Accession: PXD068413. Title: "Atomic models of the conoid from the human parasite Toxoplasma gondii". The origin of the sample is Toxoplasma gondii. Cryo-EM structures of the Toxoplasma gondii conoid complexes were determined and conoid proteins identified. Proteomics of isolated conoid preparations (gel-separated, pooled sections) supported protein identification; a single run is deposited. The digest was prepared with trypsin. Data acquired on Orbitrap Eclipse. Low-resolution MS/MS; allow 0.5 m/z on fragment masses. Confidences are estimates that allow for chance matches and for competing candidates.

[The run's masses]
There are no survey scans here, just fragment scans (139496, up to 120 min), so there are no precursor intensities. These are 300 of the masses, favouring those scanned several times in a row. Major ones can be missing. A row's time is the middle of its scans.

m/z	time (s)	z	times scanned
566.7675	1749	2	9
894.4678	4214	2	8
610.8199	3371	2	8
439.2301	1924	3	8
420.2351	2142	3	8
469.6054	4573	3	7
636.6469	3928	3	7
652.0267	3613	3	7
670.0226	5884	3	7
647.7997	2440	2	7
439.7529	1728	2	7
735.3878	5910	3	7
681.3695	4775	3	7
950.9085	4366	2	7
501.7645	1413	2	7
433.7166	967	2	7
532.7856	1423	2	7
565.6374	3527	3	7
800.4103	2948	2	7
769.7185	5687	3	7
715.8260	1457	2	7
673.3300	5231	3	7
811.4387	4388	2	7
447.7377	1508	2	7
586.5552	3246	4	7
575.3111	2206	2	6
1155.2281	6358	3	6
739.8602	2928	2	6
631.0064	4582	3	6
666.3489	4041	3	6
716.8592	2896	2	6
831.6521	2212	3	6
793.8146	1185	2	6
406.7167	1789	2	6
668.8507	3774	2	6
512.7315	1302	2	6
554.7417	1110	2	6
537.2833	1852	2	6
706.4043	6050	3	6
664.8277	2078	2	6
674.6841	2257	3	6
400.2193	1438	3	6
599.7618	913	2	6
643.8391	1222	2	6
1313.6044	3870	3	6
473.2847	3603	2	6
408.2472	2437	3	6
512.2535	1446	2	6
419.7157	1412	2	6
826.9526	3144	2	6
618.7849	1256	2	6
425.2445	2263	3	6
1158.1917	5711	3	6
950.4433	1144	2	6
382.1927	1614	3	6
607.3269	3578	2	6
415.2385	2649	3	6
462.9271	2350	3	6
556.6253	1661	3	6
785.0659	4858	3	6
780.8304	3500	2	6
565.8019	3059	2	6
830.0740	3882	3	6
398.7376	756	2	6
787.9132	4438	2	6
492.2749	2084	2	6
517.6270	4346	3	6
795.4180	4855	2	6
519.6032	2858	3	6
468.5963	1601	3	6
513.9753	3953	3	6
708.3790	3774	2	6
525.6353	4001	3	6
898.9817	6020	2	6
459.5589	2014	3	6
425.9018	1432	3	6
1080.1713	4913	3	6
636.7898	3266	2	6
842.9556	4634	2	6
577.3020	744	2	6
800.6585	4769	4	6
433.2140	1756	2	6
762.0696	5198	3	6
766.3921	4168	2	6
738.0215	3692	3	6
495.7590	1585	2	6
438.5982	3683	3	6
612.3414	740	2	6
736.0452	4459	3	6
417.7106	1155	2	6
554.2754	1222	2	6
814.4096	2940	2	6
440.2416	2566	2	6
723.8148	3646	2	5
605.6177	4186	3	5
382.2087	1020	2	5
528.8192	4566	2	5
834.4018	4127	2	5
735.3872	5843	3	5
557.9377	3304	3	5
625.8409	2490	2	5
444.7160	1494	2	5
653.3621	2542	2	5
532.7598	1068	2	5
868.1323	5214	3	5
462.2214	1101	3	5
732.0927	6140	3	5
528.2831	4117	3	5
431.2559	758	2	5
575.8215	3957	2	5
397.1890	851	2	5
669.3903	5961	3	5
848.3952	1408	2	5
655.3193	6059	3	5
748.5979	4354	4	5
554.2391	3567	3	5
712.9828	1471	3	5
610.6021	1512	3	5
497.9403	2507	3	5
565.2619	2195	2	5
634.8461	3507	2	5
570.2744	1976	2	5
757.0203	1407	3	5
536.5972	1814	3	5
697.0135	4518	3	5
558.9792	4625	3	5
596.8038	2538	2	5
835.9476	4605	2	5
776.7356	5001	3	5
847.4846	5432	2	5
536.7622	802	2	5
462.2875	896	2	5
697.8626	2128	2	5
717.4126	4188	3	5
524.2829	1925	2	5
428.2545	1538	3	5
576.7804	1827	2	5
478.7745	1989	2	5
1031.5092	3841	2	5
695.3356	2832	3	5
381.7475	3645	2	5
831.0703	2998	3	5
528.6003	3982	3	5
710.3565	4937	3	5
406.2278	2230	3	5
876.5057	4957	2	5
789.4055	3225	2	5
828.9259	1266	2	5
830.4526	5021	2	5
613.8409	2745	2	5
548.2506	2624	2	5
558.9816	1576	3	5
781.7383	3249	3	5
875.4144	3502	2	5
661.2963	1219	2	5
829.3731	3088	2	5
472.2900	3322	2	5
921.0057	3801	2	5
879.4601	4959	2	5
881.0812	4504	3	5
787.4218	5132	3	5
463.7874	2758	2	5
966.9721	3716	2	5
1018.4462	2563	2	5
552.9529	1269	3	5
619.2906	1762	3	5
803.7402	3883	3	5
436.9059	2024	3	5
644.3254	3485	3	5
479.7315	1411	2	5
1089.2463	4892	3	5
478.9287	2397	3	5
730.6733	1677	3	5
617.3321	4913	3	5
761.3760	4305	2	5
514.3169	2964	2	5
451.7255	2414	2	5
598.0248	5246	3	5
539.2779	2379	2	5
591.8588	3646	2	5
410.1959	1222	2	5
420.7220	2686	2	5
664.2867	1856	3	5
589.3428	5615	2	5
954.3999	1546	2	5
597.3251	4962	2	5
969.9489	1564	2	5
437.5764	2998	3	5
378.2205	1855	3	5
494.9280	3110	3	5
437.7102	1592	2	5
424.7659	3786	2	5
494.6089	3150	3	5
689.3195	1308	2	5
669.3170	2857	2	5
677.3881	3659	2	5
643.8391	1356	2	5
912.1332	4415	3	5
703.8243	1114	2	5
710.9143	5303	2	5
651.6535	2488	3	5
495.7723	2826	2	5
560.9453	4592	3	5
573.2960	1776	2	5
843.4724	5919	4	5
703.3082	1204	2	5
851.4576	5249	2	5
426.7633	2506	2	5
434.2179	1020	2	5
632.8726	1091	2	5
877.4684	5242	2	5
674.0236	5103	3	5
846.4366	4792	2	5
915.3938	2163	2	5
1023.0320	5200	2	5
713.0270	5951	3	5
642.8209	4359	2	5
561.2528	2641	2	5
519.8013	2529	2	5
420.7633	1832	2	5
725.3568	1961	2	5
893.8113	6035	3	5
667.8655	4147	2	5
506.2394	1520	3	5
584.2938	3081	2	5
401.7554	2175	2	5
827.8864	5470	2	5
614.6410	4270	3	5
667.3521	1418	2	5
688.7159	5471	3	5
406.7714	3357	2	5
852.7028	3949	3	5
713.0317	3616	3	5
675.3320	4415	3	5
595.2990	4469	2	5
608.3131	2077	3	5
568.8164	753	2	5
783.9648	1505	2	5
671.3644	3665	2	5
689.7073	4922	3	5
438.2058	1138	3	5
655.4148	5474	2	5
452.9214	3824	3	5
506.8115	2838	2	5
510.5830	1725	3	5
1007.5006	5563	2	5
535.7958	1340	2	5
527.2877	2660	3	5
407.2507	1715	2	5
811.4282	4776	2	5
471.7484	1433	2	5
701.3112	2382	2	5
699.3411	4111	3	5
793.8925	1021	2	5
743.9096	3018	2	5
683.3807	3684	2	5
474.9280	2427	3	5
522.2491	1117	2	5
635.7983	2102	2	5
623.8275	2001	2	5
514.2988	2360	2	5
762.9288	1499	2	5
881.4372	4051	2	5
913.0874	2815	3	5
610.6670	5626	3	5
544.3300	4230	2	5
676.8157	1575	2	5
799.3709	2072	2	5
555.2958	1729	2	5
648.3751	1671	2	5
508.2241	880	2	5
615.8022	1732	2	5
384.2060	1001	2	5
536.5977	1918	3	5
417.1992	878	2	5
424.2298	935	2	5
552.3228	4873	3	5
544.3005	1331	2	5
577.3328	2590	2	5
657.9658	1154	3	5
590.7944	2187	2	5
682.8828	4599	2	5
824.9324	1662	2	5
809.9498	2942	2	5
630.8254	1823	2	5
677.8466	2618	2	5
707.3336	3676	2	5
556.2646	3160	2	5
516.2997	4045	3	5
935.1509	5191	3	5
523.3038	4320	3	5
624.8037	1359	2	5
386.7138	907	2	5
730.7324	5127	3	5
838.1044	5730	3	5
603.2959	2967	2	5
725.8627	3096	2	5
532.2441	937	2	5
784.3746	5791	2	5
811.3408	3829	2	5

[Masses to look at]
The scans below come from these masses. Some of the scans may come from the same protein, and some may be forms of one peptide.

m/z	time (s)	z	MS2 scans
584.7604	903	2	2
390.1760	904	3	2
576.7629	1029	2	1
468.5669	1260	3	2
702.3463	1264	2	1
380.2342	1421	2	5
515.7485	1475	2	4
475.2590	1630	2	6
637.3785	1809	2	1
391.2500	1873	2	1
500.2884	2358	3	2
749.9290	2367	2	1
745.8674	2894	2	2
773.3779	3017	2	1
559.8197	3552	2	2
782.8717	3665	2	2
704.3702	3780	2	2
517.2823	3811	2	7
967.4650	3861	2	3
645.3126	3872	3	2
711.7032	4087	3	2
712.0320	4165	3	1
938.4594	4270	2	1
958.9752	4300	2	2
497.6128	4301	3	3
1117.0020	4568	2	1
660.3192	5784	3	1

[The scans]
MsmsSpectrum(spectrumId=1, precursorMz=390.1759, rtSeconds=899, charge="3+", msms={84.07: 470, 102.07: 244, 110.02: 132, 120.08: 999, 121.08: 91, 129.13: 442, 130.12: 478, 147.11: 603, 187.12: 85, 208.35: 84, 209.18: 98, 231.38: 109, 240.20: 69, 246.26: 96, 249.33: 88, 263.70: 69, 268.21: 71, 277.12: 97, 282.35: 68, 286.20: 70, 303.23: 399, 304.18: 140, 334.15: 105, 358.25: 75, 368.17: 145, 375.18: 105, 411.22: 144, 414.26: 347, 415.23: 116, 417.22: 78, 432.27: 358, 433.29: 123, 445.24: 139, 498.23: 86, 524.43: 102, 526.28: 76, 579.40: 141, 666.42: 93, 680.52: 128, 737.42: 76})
Peak identities: y1 +K 147.11; y2 +V 246.26; y3 +G 303.23; y4 +E 432.27; y5 +F 579.40; y6 +S 666.42; y6++ 334.15; y1-H2O 129.13; y1-NH3 130.12; y3-NH3 286.20; b2-H2O 277.12; y4-H2O or b3-H2O 414.26; imm(H) 110.02; y4 M+1 433.29
First choice: M[+15.9949]M[+15.9949]HASFEGVK
Assignment confidence: 0.98
Protein: Peroxiredoxin PRX3 (PRX3, A0A125YZK4)

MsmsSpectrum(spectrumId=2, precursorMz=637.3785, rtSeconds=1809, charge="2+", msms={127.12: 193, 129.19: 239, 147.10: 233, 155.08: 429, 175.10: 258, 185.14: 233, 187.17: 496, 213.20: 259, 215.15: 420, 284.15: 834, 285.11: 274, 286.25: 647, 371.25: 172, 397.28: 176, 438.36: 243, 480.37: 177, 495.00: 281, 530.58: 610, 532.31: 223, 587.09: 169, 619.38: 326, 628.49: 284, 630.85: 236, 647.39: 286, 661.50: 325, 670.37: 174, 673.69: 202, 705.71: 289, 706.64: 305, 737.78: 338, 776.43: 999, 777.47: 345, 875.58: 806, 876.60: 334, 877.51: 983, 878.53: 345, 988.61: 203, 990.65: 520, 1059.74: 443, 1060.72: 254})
Peak identities: y1 +R 175.10; y6 661.50; y7 +D 776.43; y8 +V 875.58; y8++ 438.36; y9 +I 988.61; y9++ 495.00; y10 +A 1059.74; y10++ 530.58; y11++ +L 587.09; b2 +TL 215.15; b3 +A 286.25; b5-H2O 480.37; a2 187.17; a4 or b7++ 371.25; precursor-H2O++ 628.49; y7 M+1 777.47; y8 M+1 876.60; y10 M+1 1060.72
First choice: TLAIVDKTGTVR
Assignment confidence: 0.99
Protein: Peroxiredoxin PRX3 (PRX3, A0A125YZK4)

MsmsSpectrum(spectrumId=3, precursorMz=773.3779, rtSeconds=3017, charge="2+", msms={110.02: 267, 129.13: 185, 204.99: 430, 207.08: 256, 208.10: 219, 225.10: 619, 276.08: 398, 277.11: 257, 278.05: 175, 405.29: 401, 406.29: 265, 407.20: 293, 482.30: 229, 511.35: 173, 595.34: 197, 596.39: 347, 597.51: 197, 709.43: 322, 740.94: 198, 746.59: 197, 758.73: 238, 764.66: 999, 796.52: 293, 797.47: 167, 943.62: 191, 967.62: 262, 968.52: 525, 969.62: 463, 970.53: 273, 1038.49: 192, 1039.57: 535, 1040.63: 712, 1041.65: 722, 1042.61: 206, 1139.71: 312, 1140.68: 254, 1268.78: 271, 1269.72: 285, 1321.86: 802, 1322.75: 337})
Peak identities: y3 +C[+57.0215]FR 482.30; y11 1321.86; b2 +HS 225.10; b2-H2O 207.08; precursor-H2O++ 764.66; y11 M+1 1322.75
First choice: HSPVVQSLTDC[+57.0215]FR
Assignment confidence: 0.45
Next best: other - 0.55
Protein: Choline transporter-like protein (TGME49_220930, S8FAW6), if the peptide is right

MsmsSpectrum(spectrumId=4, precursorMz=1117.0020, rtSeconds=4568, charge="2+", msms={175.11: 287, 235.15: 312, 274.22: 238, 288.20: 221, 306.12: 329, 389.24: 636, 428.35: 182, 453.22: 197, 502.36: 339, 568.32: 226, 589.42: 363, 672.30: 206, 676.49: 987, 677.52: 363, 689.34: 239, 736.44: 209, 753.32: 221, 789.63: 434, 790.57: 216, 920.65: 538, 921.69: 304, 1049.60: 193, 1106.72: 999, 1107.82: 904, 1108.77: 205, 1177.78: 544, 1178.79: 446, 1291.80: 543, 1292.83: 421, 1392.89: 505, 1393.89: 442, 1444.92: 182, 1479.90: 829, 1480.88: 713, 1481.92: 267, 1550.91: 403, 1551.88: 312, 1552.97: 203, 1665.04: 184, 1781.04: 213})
Peak identities: none
First choice: none found

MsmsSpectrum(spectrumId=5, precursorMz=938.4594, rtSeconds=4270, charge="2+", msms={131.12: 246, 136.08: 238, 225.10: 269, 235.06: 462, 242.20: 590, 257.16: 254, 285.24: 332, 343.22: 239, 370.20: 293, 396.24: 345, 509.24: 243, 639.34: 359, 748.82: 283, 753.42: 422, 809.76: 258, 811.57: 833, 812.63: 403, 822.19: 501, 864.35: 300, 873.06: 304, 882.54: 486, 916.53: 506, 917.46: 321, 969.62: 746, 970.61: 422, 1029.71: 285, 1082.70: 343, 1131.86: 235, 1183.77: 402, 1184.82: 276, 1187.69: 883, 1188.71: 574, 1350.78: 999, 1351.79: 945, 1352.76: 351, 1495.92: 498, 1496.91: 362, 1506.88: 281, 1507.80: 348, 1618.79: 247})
Peak identities: y5 639.34; y6 +N 753.42; y7 +Y 916.53; y8 +L 1029.71; y10 +GT 1187.69; y11 +Y 1350.78; y13 +GV 1506.88; b2 +LQ 242.20; b3 +Q 370.20; b2-NH3 225.10; b5-NH3 509.24; imm(Y) 136.08; y7 M+1 917.46; y10 M+1 1188.71; y11 M+1 1351.79
First choice: LQQGVYGTLYNFESEK
Assignment confidence: 0.99
Protein: Protein MAK16 homolog (TGME49_249950, A0A125YS51)

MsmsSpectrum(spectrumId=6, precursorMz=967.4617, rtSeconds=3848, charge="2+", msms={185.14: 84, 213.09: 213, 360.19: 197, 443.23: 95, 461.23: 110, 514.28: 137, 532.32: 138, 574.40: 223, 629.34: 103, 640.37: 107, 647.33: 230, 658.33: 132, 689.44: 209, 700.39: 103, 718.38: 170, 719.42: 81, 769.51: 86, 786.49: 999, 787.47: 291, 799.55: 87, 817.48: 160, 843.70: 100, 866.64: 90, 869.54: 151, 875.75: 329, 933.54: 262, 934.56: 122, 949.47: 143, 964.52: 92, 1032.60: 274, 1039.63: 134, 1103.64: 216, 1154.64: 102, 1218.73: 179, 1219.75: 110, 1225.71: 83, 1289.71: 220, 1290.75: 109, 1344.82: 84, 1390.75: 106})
Peak identities: y5 574.40; y6 +N[+0.9840] 689.44; y7 +P 786.49; y8 +M[+15.9949] 933.54; y9 +V 1032.60; y10 +A 1103.64; y11 +D 1218.73; y12 +A 1289.71; y13 +T 1390.75; y16++ +PDF 875.75; b2 +IA 185.14; y16-H2O++ 866.64; y7-NH3 or y14++ 769.51; y7 M+1 787.47; y8 M+1 934.56; y11 M+1 1219.75; y12 M+1 1290.75
First choice: IAPDFTADAVM[+15.9949]PN[+0.9840]GEIQK
Assignment confidence: 0.95
Protein: Peroxiredoxin PRX3 (PRX3, A0A125YZK4)

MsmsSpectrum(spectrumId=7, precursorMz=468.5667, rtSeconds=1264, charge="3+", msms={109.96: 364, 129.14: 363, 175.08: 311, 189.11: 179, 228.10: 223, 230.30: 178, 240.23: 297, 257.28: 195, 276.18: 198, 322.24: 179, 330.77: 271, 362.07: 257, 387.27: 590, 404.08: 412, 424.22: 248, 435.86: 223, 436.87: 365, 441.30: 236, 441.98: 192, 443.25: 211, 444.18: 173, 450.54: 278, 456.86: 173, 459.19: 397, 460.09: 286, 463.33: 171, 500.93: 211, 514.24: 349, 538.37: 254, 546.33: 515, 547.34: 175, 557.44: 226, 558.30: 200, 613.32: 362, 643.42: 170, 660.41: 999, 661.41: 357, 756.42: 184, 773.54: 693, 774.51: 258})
Peak identities: y1 +R 175.08; y2 +F 322.24; y3 +H 459.19; y3++ 230.30; y4 +S 546.33; y5 +N 660.41; y5++ 330.77; y6 +L 773.54; y6++ 387.27; y7++ +V 436.87; y9++ +GA 500.93; b2 +QQ 257.28; b3 +M[+15.9949] 404.08; y3-H2O 441.30; y6-NH3 756.42; b4-H2O 443.25; b5-H2O 514.24; imm(H) 109.96; y4 M+1 547.34; y5 M+1 661.41; y6 M+1 774.51
First choice: QQM[+15.9949]GAVLNSHFR
Assignment confidence: 0.99
Protein: Choline transporter-like protein (TGME49_220930, S8FAW6)

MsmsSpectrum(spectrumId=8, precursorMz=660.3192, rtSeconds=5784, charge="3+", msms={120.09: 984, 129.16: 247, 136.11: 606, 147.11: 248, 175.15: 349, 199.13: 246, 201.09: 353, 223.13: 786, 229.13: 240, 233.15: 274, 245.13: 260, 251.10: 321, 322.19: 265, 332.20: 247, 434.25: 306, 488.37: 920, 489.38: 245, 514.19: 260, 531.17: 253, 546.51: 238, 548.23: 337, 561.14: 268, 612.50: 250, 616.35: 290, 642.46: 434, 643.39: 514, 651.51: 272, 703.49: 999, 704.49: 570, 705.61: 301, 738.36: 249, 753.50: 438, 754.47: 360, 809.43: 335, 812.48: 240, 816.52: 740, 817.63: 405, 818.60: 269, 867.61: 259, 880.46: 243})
Peak identities: none
First choice: no reliable match

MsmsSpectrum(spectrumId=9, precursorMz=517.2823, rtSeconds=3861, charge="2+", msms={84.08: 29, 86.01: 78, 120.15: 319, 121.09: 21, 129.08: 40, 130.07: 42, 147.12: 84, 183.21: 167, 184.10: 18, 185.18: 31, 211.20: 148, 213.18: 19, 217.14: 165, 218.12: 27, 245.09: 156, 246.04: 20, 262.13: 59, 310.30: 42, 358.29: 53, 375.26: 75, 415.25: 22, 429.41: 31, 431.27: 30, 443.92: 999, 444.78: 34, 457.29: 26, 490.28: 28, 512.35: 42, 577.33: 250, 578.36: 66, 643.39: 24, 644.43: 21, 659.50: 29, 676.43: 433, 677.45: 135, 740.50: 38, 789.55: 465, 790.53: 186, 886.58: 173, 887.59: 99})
Peak identities: y1 +K 147.12; y2 +D 262.13; y3 +L 375.26; y4 +D 490.28; y5 +S 577.33; y6 +V 676.43; y7 +L 789.55; y8 +P 886.58; y8++ 443.92; b2 +FP 245.09; b4 +LV 457.29; y1-H2O 129.08; y1-NH3 130.07; a2 217.14; a4 429.41; imm(L/I) 86.01; y5 M+1 578.36; y6 M+1 677.45; y7 M+1 790.53
First choice: FPLVSDLDK
Assignment confidence: 0.99
Protein: Peroxiredoxin PRX3 (PRX3, A0A125YZK4)

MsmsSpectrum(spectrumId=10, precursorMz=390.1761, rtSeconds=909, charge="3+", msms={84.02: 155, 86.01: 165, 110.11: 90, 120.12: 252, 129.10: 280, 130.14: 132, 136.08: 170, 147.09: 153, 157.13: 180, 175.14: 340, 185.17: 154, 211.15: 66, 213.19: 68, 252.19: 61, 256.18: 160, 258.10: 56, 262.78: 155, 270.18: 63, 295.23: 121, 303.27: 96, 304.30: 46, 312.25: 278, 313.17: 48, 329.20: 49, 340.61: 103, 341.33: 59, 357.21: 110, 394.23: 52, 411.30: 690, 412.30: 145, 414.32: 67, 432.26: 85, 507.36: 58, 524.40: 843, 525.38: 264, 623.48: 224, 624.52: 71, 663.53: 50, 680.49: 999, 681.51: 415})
Peak identities: y1 +K 147.09; y3 +GV 303.27; y9+++ 341.33; b2 +M[+15.9949]M[+15.9949] 295.23; b4++ +HA 252.19; y1-H2O 129.10; y4 or b3 432.26; imm(H) 110.11; imm(F) 120.12
First choice: M[+15.9949]M[+15.9949]HASFEGVK
Assignment confidence: 0.90
Protein: Peroxiredoxin PRX3 (PRX3, A0A125YZK4)

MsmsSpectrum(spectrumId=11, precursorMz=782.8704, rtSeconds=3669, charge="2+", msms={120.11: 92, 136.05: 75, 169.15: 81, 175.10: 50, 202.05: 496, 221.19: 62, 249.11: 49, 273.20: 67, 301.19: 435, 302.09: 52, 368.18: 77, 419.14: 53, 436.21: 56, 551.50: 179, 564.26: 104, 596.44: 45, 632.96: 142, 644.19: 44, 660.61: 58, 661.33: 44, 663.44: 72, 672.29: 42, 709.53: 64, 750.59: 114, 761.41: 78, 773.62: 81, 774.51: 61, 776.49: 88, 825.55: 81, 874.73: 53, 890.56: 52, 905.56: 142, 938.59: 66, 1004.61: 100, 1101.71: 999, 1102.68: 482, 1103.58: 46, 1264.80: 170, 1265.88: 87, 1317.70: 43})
Peak identities: y1 +R 175.10; y7 825.55; y8 +I 938.59; y13++ 709.53; b2 +FT 249.11; a2 221.19; precursor-H2O++ 773.62
First choice: FTSSGFIEM[+15.9949]SISSR
Assignment confidence: 0.85
Next best: other - 0.15
Protein: Choline transporter-like protein (TGME49_220930, S8FAW6)

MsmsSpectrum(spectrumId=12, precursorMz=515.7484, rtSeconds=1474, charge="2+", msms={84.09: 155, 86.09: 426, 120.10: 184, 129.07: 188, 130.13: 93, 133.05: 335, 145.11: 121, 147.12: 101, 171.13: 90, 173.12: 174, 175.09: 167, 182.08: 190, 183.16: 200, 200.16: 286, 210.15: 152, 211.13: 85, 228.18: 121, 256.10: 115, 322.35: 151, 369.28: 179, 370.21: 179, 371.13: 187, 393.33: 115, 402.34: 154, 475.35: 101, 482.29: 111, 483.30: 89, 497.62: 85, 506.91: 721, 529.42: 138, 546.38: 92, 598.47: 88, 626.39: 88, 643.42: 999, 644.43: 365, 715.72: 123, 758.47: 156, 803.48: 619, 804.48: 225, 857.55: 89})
Peak identities: y1 +R 175.09; y3 +NW 475.35; y4 +A 546.38; y5 +P 643.42; y5++ 322.35; y6 +C[+57.0215] 803.48; y6++ 402.34; b2 +QV 228.18; y5-NH3 626.39; b2-H2O 210.15; b3-H2O 370.21; b3-NH3 371.13; a2 200.16; precursor-H2O++ 506.91; y5 M+1 644.43; y6 M+1 804.48
First choice: QVC[+57.0215]PANWR
Assignment confidence: 0.99
Protein: Peroxiredoxin PRX3 (PRX3, A0A125YZK4)

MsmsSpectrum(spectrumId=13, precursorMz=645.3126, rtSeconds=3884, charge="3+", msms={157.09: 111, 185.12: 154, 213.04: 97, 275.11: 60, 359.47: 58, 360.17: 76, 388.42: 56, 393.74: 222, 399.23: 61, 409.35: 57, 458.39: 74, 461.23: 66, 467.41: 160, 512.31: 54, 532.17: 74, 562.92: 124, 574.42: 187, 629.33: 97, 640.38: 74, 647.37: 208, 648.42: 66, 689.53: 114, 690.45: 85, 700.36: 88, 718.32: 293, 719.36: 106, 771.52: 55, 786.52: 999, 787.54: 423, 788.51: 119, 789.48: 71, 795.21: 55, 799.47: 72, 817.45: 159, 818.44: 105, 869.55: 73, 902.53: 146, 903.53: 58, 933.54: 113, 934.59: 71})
Same neutral mass as scan 6, at another charge. The peaks in common include scan 6's b2, y5, y6, y7 and y8.
Peak identities: y2 +QK 275.11; y3 +I 388.42; y5 +GE 574.42; y6 +N[+0.9840] 689.53; y7 +P 786.52; y7++ 393.74; y8 +M[+15.9949] 933.54; y8++ 467.41; b2 +IA 185.12; b9 902.53; b14-H2O++ 700.36; y7 M+1 787.54; b9 M+1 903.53; y8 M+1 934.59
First choice: IAPDFTADAVM[+15.9949]PN[+0.9840]GEIQK
Assignment confidence: 0.90
Protein: Peroxiredoxin PRX3 (PRX3, A0A125YZK4)

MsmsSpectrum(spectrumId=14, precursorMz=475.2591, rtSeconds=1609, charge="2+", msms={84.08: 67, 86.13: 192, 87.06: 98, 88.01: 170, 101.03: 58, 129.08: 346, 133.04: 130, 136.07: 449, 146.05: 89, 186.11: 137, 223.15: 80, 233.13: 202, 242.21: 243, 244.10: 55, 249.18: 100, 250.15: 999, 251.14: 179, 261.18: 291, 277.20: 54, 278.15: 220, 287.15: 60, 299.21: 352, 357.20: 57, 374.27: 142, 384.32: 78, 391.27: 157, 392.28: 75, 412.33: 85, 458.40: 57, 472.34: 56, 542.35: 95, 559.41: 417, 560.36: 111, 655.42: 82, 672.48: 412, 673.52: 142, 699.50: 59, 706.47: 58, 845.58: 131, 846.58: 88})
Peak identities: y1 +N 133.04; y2 +K 261.18; y3 +L 374.27; y5 +GQ 559.41; y6 +L 672.48; b2 +NY 278.15; b3 +L 391.27; y2-NH3 244.10; y3-NH3 357.20; y5-NH3 542.35; y6-NH3 655.42; a2 250.15; imm(L/I) 86.13; imm(Y) 136.07; y5 M+1 560.36; y6 M+1 673.52
First choice: NYLGQLKN
Assignment confidence: 0.99
Protein: Peroxiredoxin PRX3 (PRX3, A0A125YZK4)

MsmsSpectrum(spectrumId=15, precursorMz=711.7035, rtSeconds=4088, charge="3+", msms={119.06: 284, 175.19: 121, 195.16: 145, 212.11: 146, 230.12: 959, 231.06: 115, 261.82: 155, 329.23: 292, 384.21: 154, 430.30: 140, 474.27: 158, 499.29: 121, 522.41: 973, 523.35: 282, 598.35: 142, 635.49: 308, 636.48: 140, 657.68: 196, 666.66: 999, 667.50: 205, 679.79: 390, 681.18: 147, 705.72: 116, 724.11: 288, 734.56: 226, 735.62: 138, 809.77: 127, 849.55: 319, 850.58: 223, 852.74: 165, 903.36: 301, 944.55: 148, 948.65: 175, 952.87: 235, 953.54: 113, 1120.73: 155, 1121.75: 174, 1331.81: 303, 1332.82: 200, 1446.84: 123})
Peak identities: y1 +R 175.19; y4 +PLH 522.41; y4++ 261.82; y5 +L 635.49; y6 +V 734.56; y7 +D 849.55; y8 +V 948.65; y10 +GD 1120.73; y12 +PN 1331.81; y12++ 666.66; y13 +D 1446.84; y13++ 724.11; y16++ +SGI 852.74; y17++ +T 903.36; y18++ +V 952.87; b2 +TQ 230.12; b3 +V 329.23; b4 +T 430.30; b2-H2O 212.11; b5-H2O 499.29; y4 M+1 523.35; y5 M+1 636.48; y6 M+1 735.62; y7 M+1 850.58; y12 M+1 1332.82
First choice: TQVTSGIDPNGDVDVLPLHR
Assignment confidence: 0.99
Protein: Choline transporter-like protein (TGME49_220930, S8FAW6)

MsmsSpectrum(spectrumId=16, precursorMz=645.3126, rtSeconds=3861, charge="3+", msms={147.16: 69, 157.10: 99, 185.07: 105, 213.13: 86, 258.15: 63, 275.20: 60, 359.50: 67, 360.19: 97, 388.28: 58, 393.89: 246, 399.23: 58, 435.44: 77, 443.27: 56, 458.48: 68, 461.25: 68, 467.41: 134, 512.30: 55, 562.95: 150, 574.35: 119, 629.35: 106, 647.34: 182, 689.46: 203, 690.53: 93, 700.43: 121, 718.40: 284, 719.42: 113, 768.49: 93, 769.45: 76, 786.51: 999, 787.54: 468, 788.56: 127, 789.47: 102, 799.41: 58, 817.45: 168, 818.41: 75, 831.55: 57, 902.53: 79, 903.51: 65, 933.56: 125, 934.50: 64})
Same precursor as scan 13 and at about the same time. The peaks in common include scan 13's y2, y3, y5, y6, y7, y7++, y8 and y8++.
Peak identities: y1 +K 147.16; y2 +Q 275.20; y3 +I 388.28; y5 +GE 574.35; y6 +N[+0.9840] 689.46; y7 +P 786.51; y7++ 393.89; y8 +M[+15.9949] 933.56; y8++ 467.41; b2 +IA 185.07; b8 831.55; b9 +A 902.53; y2-NH3 258.15; y7-H2O 768.49; b14-H2O++ 700.43; y6 M+1 690.53; y7 M+1 787.54; y8 M+1 934.50
First choice: IAPDFTADAVM[+15.9949]PN[+0.9840]GEIQK
Assignment confidence: 0.98
Protein: Peroxiredoxin PRX3 (PRX3, A0A125YZK4)

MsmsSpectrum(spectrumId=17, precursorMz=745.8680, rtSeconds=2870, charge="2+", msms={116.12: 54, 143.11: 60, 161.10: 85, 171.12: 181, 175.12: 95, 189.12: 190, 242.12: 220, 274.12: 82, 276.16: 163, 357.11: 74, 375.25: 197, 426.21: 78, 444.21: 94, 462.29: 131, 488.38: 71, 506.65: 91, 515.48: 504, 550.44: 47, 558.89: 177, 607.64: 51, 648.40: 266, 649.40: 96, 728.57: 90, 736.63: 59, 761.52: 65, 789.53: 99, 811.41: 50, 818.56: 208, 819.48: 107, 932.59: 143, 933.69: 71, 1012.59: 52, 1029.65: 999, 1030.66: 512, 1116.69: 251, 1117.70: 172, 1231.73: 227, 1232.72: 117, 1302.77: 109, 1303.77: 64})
Peak identities: y1 +R 175.12; y2 +T 276.16; y4 +LV 488.38; y5 +C[+57.0215] 648.40; y6 +L 761.52; y7 +G 818.56; y8 +N 932.59; y9 +P 1029.65; y9++ 515.48; y10 +S 1116.69; y10++ 558.89; y11 +D 1231.73; y12 +A 1302.77; b2 +ST 189.12; b5 +ADS 462.29; y9-NH3 1012.59; y11-H2O++ 607.64; b2-H2O 171.12; b3-H2O 242.12; b4-H2O 357.11; b5-H2O 444.21; a2 161.10; b4 or y3 375.25; y5 M+1 649.40; y7 M+1 819.48; y8 M+1 933.69; y9 M+1 1030.66; y10 M+1 1117.70; y11 M+1 1232.72; y12 M+1 1303.77
First choice: STADSPNGLC[+57.0215]LVTR
Assignment confidence: 0.99
Protein: Peroxiredoxin PRX3 (PRX3, A0A125YZK4)

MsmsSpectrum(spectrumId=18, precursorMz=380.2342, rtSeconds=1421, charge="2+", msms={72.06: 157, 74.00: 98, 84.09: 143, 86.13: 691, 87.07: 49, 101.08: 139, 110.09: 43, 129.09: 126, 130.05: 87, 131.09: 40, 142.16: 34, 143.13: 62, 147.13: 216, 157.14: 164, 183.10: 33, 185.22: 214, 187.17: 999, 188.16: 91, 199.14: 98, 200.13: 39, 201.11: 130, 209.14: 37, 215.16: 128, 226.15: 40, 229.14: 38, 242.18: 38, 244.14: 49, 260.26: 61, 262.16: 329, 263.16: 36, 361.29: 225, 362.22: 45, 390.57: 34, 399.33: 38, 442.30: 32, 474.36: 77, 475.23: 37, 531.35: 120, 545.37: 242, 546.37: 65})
Against scan 2, this peptide measures about 514.29 Da lighter. Recurring here: that scan's b2. Shifted by that mass: that scan's y6 to 147.13 (y1 here), y7 to 262.16 (y2 here), y8 to 361.29 (y3 here), y9 to 474.36 (y4 here), y10 to 545.37 (y5 here).
Peak identities: y1 +K 147.13; y2 +D 262.16; y3 +V 361.29; y4 +I 474.36; y5 +A 545.37; b2 +TL 215.16; b4 +AI 399.33; y1-H2O 129.09; y2-H2O 244.14; a1 74.00; a2 187.17; imm(V) 72.06; imm(L/I) 86.13; y3 M+1 362.22; y5 M+1 546.37
First choice: TLAIVDK
Assignment confidence: 0.98
Protein: Peroxiredoxin PRX3 (PRX3, A0A125YZK4)

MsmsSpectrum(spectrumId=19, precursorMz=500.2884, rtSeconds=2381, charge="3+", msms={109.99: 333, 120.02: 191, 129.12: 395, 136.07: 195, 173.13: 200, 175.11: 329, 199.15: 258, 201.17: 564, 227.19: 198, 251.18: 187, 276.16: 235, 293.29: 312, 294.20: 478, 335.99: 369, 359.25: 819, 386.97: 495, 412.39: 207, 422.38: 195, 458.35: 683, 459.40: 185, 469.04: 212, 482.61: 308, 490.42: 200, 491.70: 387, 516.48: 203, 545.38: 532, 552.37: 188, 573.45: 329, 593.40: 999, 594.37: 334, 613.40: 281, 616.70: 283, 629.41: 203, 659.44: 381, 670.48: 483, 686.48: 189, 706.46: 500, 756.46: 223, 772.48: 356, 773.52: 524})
Peak identities: y1 +R 175.11; y3 +AL 359.25; y4 +V 458.35; y5 +S 545.38; y6 +N 659.44; y7 +N 773.52; b2 +KF 276.16; b5 +HSL 613.40; y7-NH3 756.46; b8-H2O++ 469.04; imm(H) 109.99; imm(F) 120.02; y4 M+1 459.40
First choice: KFHSLLNNSVALR
Assignment confidence: 0.99
Protein: Peroxiredoxin PRX3 (PRX3, A0A125YZK4)

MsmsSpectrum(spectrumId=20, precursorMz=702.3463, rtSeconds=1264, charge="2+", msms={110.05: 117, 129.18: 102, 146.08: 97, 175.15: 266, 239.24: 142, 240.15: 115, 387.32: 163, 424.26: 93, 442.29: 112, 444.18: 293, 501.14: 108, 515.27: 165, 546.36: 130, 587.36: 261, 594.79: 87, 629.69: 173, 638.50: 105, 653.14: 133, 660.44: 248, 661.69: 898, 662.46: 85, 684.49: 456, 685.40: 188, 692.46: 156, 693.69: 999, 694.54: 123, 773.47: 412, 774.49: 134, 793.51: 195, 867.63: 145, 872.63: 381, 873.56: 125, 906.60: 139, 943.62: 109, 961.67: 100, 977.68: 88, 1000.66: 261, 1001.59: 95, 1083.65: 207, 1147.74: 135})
The same neutral mass as scan 7, in a different charge state and at about the same time. Recurring here: scan 7's y1, y4, y5, y6 and y9++.
Peak identities: y1 +R 175.15; y4 +SHF 546.36; y5 +N 660.44; y6 +L 773.47; y7 +V 872.63; y8 +A 943.62; y9 +G 1000.66; y9++ 501.14; y10 +M[+15.9949] 1147.74; y11++ +Q 638.50; y3-NH3 442.29; b2-H2O 239.24; b4-NH3 444.18; b5-NH3 515.27; b3-NH3 or y6++ 387.32; precursor-H2O++ 693.69; imm(H) 110.05; y6 M+1 774.49; y7 M+1 873.56; y9 M+1 1001.59
First choice: QQM[+15.9949]GAVLNSHFR
Assignment confidence: 0.99
Protein: Choline transporter-like protein (TGME49_220930, S8FAW6)

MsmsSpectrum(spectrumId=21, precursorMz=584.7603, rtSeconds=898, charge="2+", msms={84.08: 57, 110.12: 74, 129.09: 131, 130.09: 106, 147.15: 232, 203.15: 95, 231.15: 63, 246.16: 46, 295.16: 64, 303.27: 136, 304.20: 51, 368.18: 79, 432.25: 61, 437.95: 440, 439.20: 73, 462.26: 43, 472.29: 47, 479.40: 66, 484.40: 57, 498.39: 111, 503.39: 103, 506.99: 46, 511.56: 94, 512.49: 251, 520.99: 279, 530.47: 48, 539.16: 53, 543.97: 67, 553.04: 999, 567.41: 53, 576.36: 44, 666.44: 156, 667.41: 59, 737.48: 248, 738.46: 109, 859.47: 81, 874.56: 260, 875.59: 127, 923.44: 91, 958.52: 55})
The same neutral mass as scan 1, at another charge and at about the same time. Shared peaks include that scan's y1, y2, y3 and y6.
Peak identities: y1 +K 147.15; y2 +V 246.16; y3 +G 303.27; y6 +SFE 666.44; y7 +A 737.48; y8 +H 874.56; y8++ 437.95; y9++ +M[+15.9949] 511.56; b2 +M[+15.9949]M[+15.9949] 295.16; b4 +HA 503.39; b8 923.44; b8++ 462.26; imm(H) 110.12; y6 M+1 667.41; y7 M+1 738.46; y8 M+1 875.59
First choice: M[+15.9949]M[+15.9949]HASFEGVK
Assignment confidence: 0.99
Protein: Peroxiredoxin PRX3 (PRX3, A0A125YZK4)

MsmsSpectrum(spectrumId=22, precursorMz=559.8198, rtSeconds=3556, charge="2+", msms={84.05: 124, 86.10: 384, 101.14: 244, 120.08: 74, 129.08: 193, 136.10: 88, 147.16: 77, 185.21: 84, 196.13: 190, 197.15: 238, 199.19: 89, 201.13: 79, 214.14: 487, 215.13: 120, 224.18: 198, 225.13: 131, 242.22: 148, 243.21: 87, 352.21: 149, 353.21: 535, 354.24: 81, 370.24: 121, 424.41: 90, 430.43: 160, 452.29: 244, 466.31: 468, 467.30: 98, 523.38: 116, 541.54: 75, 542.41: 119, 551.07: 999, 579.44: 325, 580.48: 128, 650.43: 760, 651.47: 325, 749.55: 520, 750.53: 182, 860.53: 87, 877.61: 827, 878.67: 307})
Peak identities: y4 466.31; y5 +L 579.44; y6 +A 650.43; y7 +V 749.55; y8 +Q 877.61; b2 +QI 242.22; b3 +Q 370.24; y8-NH3 860.53; y8-H2O++ 430.43; b2-H2O 224.18; b3-H2O 352.21; b3-NH3 353.21; b4-NH3 452.29; b5-NH3 523.38; a1 101.14; a2 214.14; precursor-H2O++ 551.07; imm(L/I) 86.10; imm(F) 120.08; b3-NH3 M+1 354.24; y4 M+1 467.30; y5 M+1 580.48; y6 M+1 651.47; y7 M+1 750.53; y8 M+1 878.67
First choice: QIQVALGSFR
Assignment confidence: 0.99
Protein: Choline transporter-like protein (TGME49_220930, S8FAW6)

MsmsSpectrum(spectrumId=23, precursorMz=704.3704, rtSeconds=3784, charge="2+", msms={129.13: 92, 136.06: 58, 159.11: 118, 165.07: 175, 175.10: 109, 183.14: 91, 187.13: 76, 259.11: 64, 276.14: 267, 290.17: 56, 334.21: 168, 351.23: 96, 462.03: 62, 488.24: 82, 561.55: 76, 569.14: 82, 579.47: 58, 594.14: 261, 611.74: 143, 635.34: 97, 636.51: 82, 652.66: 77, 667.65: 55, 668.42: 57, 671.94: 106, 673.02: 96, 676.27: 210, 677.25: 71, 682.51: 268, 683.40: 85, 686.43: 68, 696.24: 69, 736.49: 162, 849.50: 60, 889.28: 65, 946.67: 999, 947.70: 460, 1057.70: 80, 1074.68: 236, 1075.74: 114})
Peak identities: y1 +R 175.10; y2 +D 290.17; y4 +VV 488.24; y5 +F 635.34; y6 +T 736.49; y7 +I 849.50; y8 +P 946.67; y9 +Q 1074.68; y10++ +M[+15.9949] 611.74; b2 +SV 187.13; b3 +M[+15.9949] 334.21; b4 +Q 462.03; y9-NH3 1057.70; a2 159.11; y8 M+1 947.70; y9 M+1 1075.74
First choice: SVM[+15.9949]QPITFVVDR
Assignment confidence: 0.99
Protein: Choline transporter-like protein (TGME49_220930, S8FAW6)

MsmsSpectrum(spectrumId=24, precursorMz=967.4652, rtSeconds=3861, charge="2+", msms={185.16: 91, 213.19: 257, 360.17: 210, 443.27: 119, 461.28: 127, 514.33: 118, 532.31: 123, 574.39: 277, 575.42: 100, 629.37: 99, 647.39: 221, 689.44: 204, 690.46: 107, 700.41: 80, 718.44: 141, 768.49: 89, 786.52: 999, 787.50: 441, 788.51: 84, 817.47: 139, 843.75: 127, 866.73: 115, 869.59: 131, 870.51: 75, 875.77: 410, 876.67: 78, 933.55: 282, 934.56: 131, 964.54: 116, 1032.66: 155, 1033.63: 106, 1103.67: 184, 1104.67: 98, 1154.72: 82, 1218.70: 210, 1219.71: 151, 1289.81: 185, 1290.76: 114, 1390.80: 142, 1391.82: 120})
Same neutral mass as scan 13, at another charge and at about the same time. The peaks in common include scan 13's b2, y5, y6, y7 and y8.
Peak identities: y5 574.39; y6 +N[+0.9840] 689.44; y7 +P 786.52; y8 +M[+15.9949] 933.55; y9 +V 1032.66; y10 +A 1103.67; y11 +D 1218.70; y12 +A 1289.81; y13 +T 1390.80; y16++ +PDF 875.77; b2 +IA 185.16; y7-H2O 768.49; y16-H2O++ 866.73; y5 M+1 575.42; y6 M+1 690.46; y7 M+1 787.50; y8 M+1 934.56; y9 M+1 1033.63; y10 M+1 1104.67; y11 M+1 1219.71; y12 M+1 1290.76; y13 M+1 1391.82
First choice: IAPDFTADAVM[+15.9949]PN[+0.9840]GEIQK
Assignment confidence: 0.90
Protein: Peroxiredoxin PRX3 (PRX3, A0A125YZK4)

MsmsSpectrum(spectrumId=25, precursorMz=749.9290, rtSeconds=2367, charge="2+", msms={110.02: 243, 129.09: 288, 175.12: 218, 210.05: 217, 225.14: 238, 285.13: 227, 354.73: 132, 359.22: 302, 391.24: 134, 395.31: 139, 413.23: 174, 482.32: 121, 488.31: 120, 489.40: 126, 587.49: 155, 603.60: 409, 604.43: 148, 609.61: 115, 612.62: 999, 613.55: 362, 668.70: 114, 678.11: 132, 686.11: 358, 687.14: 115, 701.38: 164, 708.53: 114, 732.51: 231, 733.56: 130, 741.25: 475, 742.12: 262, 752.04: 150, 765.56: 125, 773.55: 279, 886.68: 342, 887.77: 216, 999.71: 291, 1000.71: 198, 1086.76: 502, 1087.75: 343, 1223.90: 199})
Same neutral mass as scan 19, in a different charge state and at about the same time. The peaks in common include that scan's y1, y3 and y7.
Peak identities: y1 +R 175.12; y3 +AL 359.22; y7 773.55; y8 +L 886.68; y9 +L 999.71; y10 +S 1086.76; y11 +H 1223.90; y11++ 612.62; y12++ +F 686.11; b3 +KFH 413.23; y11-H2O++ 603.60; b3-H2O 395.31; b4-H2O 482.32; b6-H2O 708.53; precursor-H2O++ 741.25; imm(H) 110.02; y8 M+1 887.77; y9 M+1 1000.71; y10 M+1 1087.75
First choice: KFHSLLNNSVALR
Assignment confidence: 0.99
Protein: Peroxiredoxin PRX3 (PRX3, A0A125YZK4)

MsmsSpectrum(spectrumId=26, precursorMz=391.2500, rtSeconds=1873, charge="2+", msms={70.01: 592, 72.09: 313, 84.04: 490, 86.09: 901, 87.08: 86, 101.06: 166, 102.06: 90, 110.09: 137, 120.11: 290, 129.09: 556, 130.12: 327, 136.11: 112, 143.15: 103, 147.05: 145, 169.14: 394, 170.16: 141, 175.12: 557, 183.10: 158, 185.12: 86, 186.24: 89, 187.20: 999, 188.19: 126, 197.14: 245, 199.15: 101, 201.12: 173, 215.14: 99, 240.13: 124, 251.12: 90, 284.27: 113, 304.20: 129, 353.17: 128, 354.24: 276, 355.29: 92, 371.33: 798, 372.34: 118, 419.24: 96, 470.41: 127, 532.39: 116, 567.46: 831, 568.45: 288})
Peak identities: y1 +R 175.12; y3 +PV 371.33; y4 +V 470.41; y5 +P 567.46; b2 +TI 215.14; y3-NH3 354.24; b2-H2O 197.14; a2 187.20; a3 or y5++ 284.27; imm(P) 70.01; imm(V) 72.09; imm(L/I) 86.09; y3-NH3 M+1 355.29; y3 M+1 372.34; y5 M+1 568.45
First choice: TIPVPVR
Assignment confidence: 0.80
Next best: other - 0.20
Protein: Choline transporter-like protein (TGME49_220930, S8FAW6), if the peptide is right

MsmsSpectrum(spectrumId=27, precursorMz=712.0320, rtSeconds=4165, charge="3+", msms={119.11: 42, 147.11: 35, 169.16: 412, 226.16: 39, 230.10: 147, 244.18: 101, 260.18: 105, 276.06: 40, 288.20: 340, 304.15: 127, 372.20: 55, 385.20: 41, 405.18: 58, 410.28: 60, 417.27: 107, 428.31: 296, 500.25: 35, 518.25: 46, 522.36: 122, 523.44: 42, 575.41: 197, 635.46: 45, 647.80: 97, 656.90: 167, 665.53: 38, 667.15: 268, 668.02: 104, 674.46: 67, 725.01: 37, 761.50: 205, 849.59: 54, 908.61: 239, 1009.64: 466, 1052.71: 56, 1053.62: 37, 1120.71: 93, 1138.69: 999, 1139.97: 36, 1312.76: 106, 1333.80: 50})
Relative to scan 15, the neutral mass is about 0.99 Da heavier. The peaks in common include scan 15's b2, y4, y5, y7, y10 and y12++.
Peak identities: y4 522.36; y5 +L 635.46; y7 +DV 849.59; y10 +GDV 1120.71; y12++ +PN[+0.9840] 667.15; b2 +TQ 230.10; b5-NH3 500.25; y4 M+1 523.44
First choice: TQVTSGIDPN[+0.9840]GDVDVLPLHR
Assignment confidence: 0.60
Next best: other - 0.40
Protein: Choline transporter-like protein (TGME49_220930, S8FAW6), if the peptide is right

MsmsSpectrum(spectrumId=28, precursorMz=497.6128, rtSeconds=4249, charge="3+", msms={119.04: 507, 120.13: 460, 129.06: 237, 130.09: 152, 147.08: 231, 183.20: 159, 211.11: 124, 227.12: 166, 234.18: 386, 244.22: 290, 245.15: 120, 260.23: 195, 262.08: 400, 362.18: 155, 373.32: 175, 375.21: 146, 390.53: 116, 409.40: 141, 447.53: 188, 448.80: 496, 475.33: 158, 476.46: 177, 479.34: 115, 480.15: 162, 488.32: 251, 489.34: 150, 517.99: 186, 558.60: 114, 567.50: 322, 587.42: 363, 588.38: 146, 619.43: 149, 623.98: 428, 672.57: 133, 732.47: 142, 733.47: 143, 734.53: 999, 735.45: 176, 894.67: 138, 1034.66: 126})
Peak identities: y2 +SR 262.08; y3 +I 375.21; y4 +T 476.46; y9 1034.66; y9++ 517.99; y10++ +V 567.50; y11++ +L 623.98; y12++ +P 672.57; y12+++ 448.80; y2-H2O 244.22; y5-NH3 587.42; b2-H2O 227.12; y5-NH3 M+1 588.38
First choice: FPLVSDLDKTISR
Assignment confidence: 0.99
Protein: Peroxiredoxin PRX3 (PRX3, A0A125YZK4)

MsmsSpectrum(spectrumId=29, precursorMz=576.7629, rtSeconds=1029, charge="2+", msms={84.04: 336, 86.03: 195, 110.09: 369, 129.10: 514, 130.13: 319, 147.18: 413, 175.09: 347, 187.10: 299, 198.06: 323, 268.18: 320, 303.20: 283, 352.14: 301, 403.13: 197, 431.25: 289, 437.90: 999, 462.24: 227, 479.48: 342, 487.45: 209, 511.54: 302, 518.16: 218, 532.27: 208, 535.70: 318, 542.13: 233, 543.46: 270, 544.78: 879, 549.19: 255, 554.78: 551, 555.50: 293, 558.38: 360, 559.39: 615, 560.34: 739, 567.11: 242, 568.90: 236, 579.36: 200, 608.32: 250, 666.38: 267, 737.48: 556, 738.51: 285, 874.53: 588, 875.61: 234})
Relative to scan 1, this peptide measures about 15.99 Da lighter. Shared peaks include that scan's y1, y3, y5 and y6.
Peak identities: y1 +K 147.18; y3 +GV 303.20; y5 +FE 579.36; y6 +S 666.38; y7 +A 737.48; y8 +H 874.53; y8++ 437.90; y9++ +M[+15.9949] 511.54; b4 487.45; y1-H2O 129.10; imm(H) 110.09; y7 M+1 738.51; y8 M+1 875.61
First choice: MM[+15.9949]HASFEGVK
Assignment confidence: 0.90
Next best: M[+15.9949]MHASFEGVK - 0.05
Positional isomers that this scan does not fully resolve.
Protein: Peroxiredoxin PRX3 (PRX3, A0A125YZK4)

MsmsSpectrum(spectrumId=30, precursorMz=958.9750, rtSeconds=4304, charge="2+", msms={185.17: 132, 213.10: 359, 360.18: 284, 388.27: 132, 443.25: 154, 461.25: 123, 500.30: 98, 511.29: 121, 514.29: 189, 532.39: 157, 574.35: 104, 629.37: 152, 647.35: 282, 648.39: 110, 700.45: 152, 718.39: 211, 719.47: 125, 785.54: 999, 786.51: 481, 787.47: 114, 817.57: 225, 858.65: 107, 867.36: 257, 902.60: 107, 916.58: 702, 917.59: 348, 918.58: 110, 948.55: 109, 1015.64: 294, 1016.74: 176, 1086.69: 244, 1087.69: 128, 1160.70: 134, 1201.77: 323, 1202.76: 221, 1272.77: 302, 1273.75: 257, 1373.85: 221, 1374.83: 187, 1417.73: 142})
Relative to scan 6, the neutral mass is about 16.97 Da lighter. Shared peaks include that scan's b2 and y5. Moved by the same mass: that scan's y8 to 916.58, y9 to 1015.64, y10 to 1086.69, y11 to 1201.77, y12 to 1272.77.
Peak identities: y3 +IQK 388.27; y5 +GE 574.35; y7 +PN 785.54; y8 +M 916.58; y9 +V 1015.64; y10 +A 1086.69; y11 +D 1201.77; y12 +A 1272.77; y13 +T 1373.85; y16++ +PDF 867.36; b2 +IA 185.17; y4-NH3 500.30; b9 or y17++ 902.60; y7 M+1 786.51; y8 M+1 917.59; y9 M+1 1016.74; y10 M+1 1087.69; y11 M+1 1202.76; y12 M+1 1273.75; y13 M+1 1374.83
First choice: IAPDFTADAVMPNGEIQK
Assignment confidence: 0.99
Protein: Peroxiredoxin PRX3 (PRX3, A0A125YZK4)

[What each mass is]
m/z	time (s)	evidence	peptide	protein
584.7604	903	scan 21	M[+15.9949]M[+15.9949]HASFEGVK	PRX3
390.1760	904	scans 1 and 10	M[+15.9949]M[+15.9949]HASFEGVK	PRX3
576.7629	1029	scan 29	MM[+15.9949]HASFEGVK (site uncertain)	PRX3
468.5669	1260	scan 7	QQM[+15.9949]GAVLNSHFR	Choline transporter-like protein (S8FAW6)
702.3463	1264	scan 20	QQM[+15.9949]GAVLNSHFR	Choline transporter-like protein (S8FAW6)
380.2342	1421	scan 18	TLAIVDK	PRX3
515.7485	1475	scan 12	QVC[+57.0215]PANWR	PRX3
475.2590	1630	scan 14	NYLGQLKN	PRX3
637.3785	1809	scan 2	TLAIVDKTGTVR	PRX3
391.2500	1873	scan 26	TIPVPVR (uncertain)	Choline transporter-like protein (S8FAW6), if the peptide is right
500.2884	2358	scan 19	KFHSLLNNSVALR	PRX3
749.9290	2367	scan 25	KFHSLLNNSVALR	PRX3
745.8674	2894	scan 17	STADSPNGLC[+57.0215]LVTR	PRX3
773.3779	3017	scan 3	HSPVVQSLTDC[+57.0215]FR (only a guess)	Choline transporter-like protein (S8FAW6), if the peptide is right
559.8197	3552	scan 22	QIQVALGSFR	Choline transporter-like protein (S8FAW6)
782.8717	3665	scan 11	FTSSGFIEM[+15.9949]SISSR	Choline transporter-like protein (S8FAW6)
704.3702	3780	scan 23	SVM[+15.9949]QPITFVVDR	Choline transporter-like protein (S8FAW6)
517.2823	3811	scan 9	FPLVSDLDK	PRX3
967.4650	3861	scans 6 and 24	IAPDFTADAVM[+15.9949]PN[+0.9840]GEIQK	PRX3
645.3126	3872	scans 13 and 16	IAPDFTADAVM[+15.9949]PN[+0.9840]GEIQK	PRX3
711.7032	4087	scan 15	TQVTSGIDPNGDVDVLPLHR	Choline transporter-like protein (S8FAW6)
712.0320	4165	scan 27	TQVTSGIDPN[+0.9840]GDVDVLPLHR (uncertain)	Choline transporter-like protein (S8FAW6), if the peptide is right
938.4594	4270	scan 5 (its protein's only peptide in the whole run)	LQQGVYGTLYNFESEK	Protein MAK16 homolog (A0A125YS51) (rests on one peptide)
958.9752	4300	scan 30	IAPDFTADAVMPNGEIQK	PRX3
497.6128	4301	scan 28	FPLVSDLDKTISR	PRX3
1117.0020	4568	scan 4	unknown	-
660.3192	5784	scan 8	unknown	-

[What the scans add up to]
- Scans 1, 2, 6, 9, 10, 12, 13, 14, 16, 17, 18, 19, 21, 24, 25, 28, 29 and 30: 10 peptides of Peroxiredoxin PRX3 (PRX3, A0A125YZK4). These scans cover residues 77-108, 184-221, 254-261 and 266-283 of its 283 residues.
- Scans 7, 11, 15, 20, 22 and 23: 5 peptides of Choline transporter-like protein (TGME49_220930, S8FAW6). These scans cover residues 215-236, 389-408 and 525-550 of its 687 residues. Scans 3, 26 and 27 may belong here too.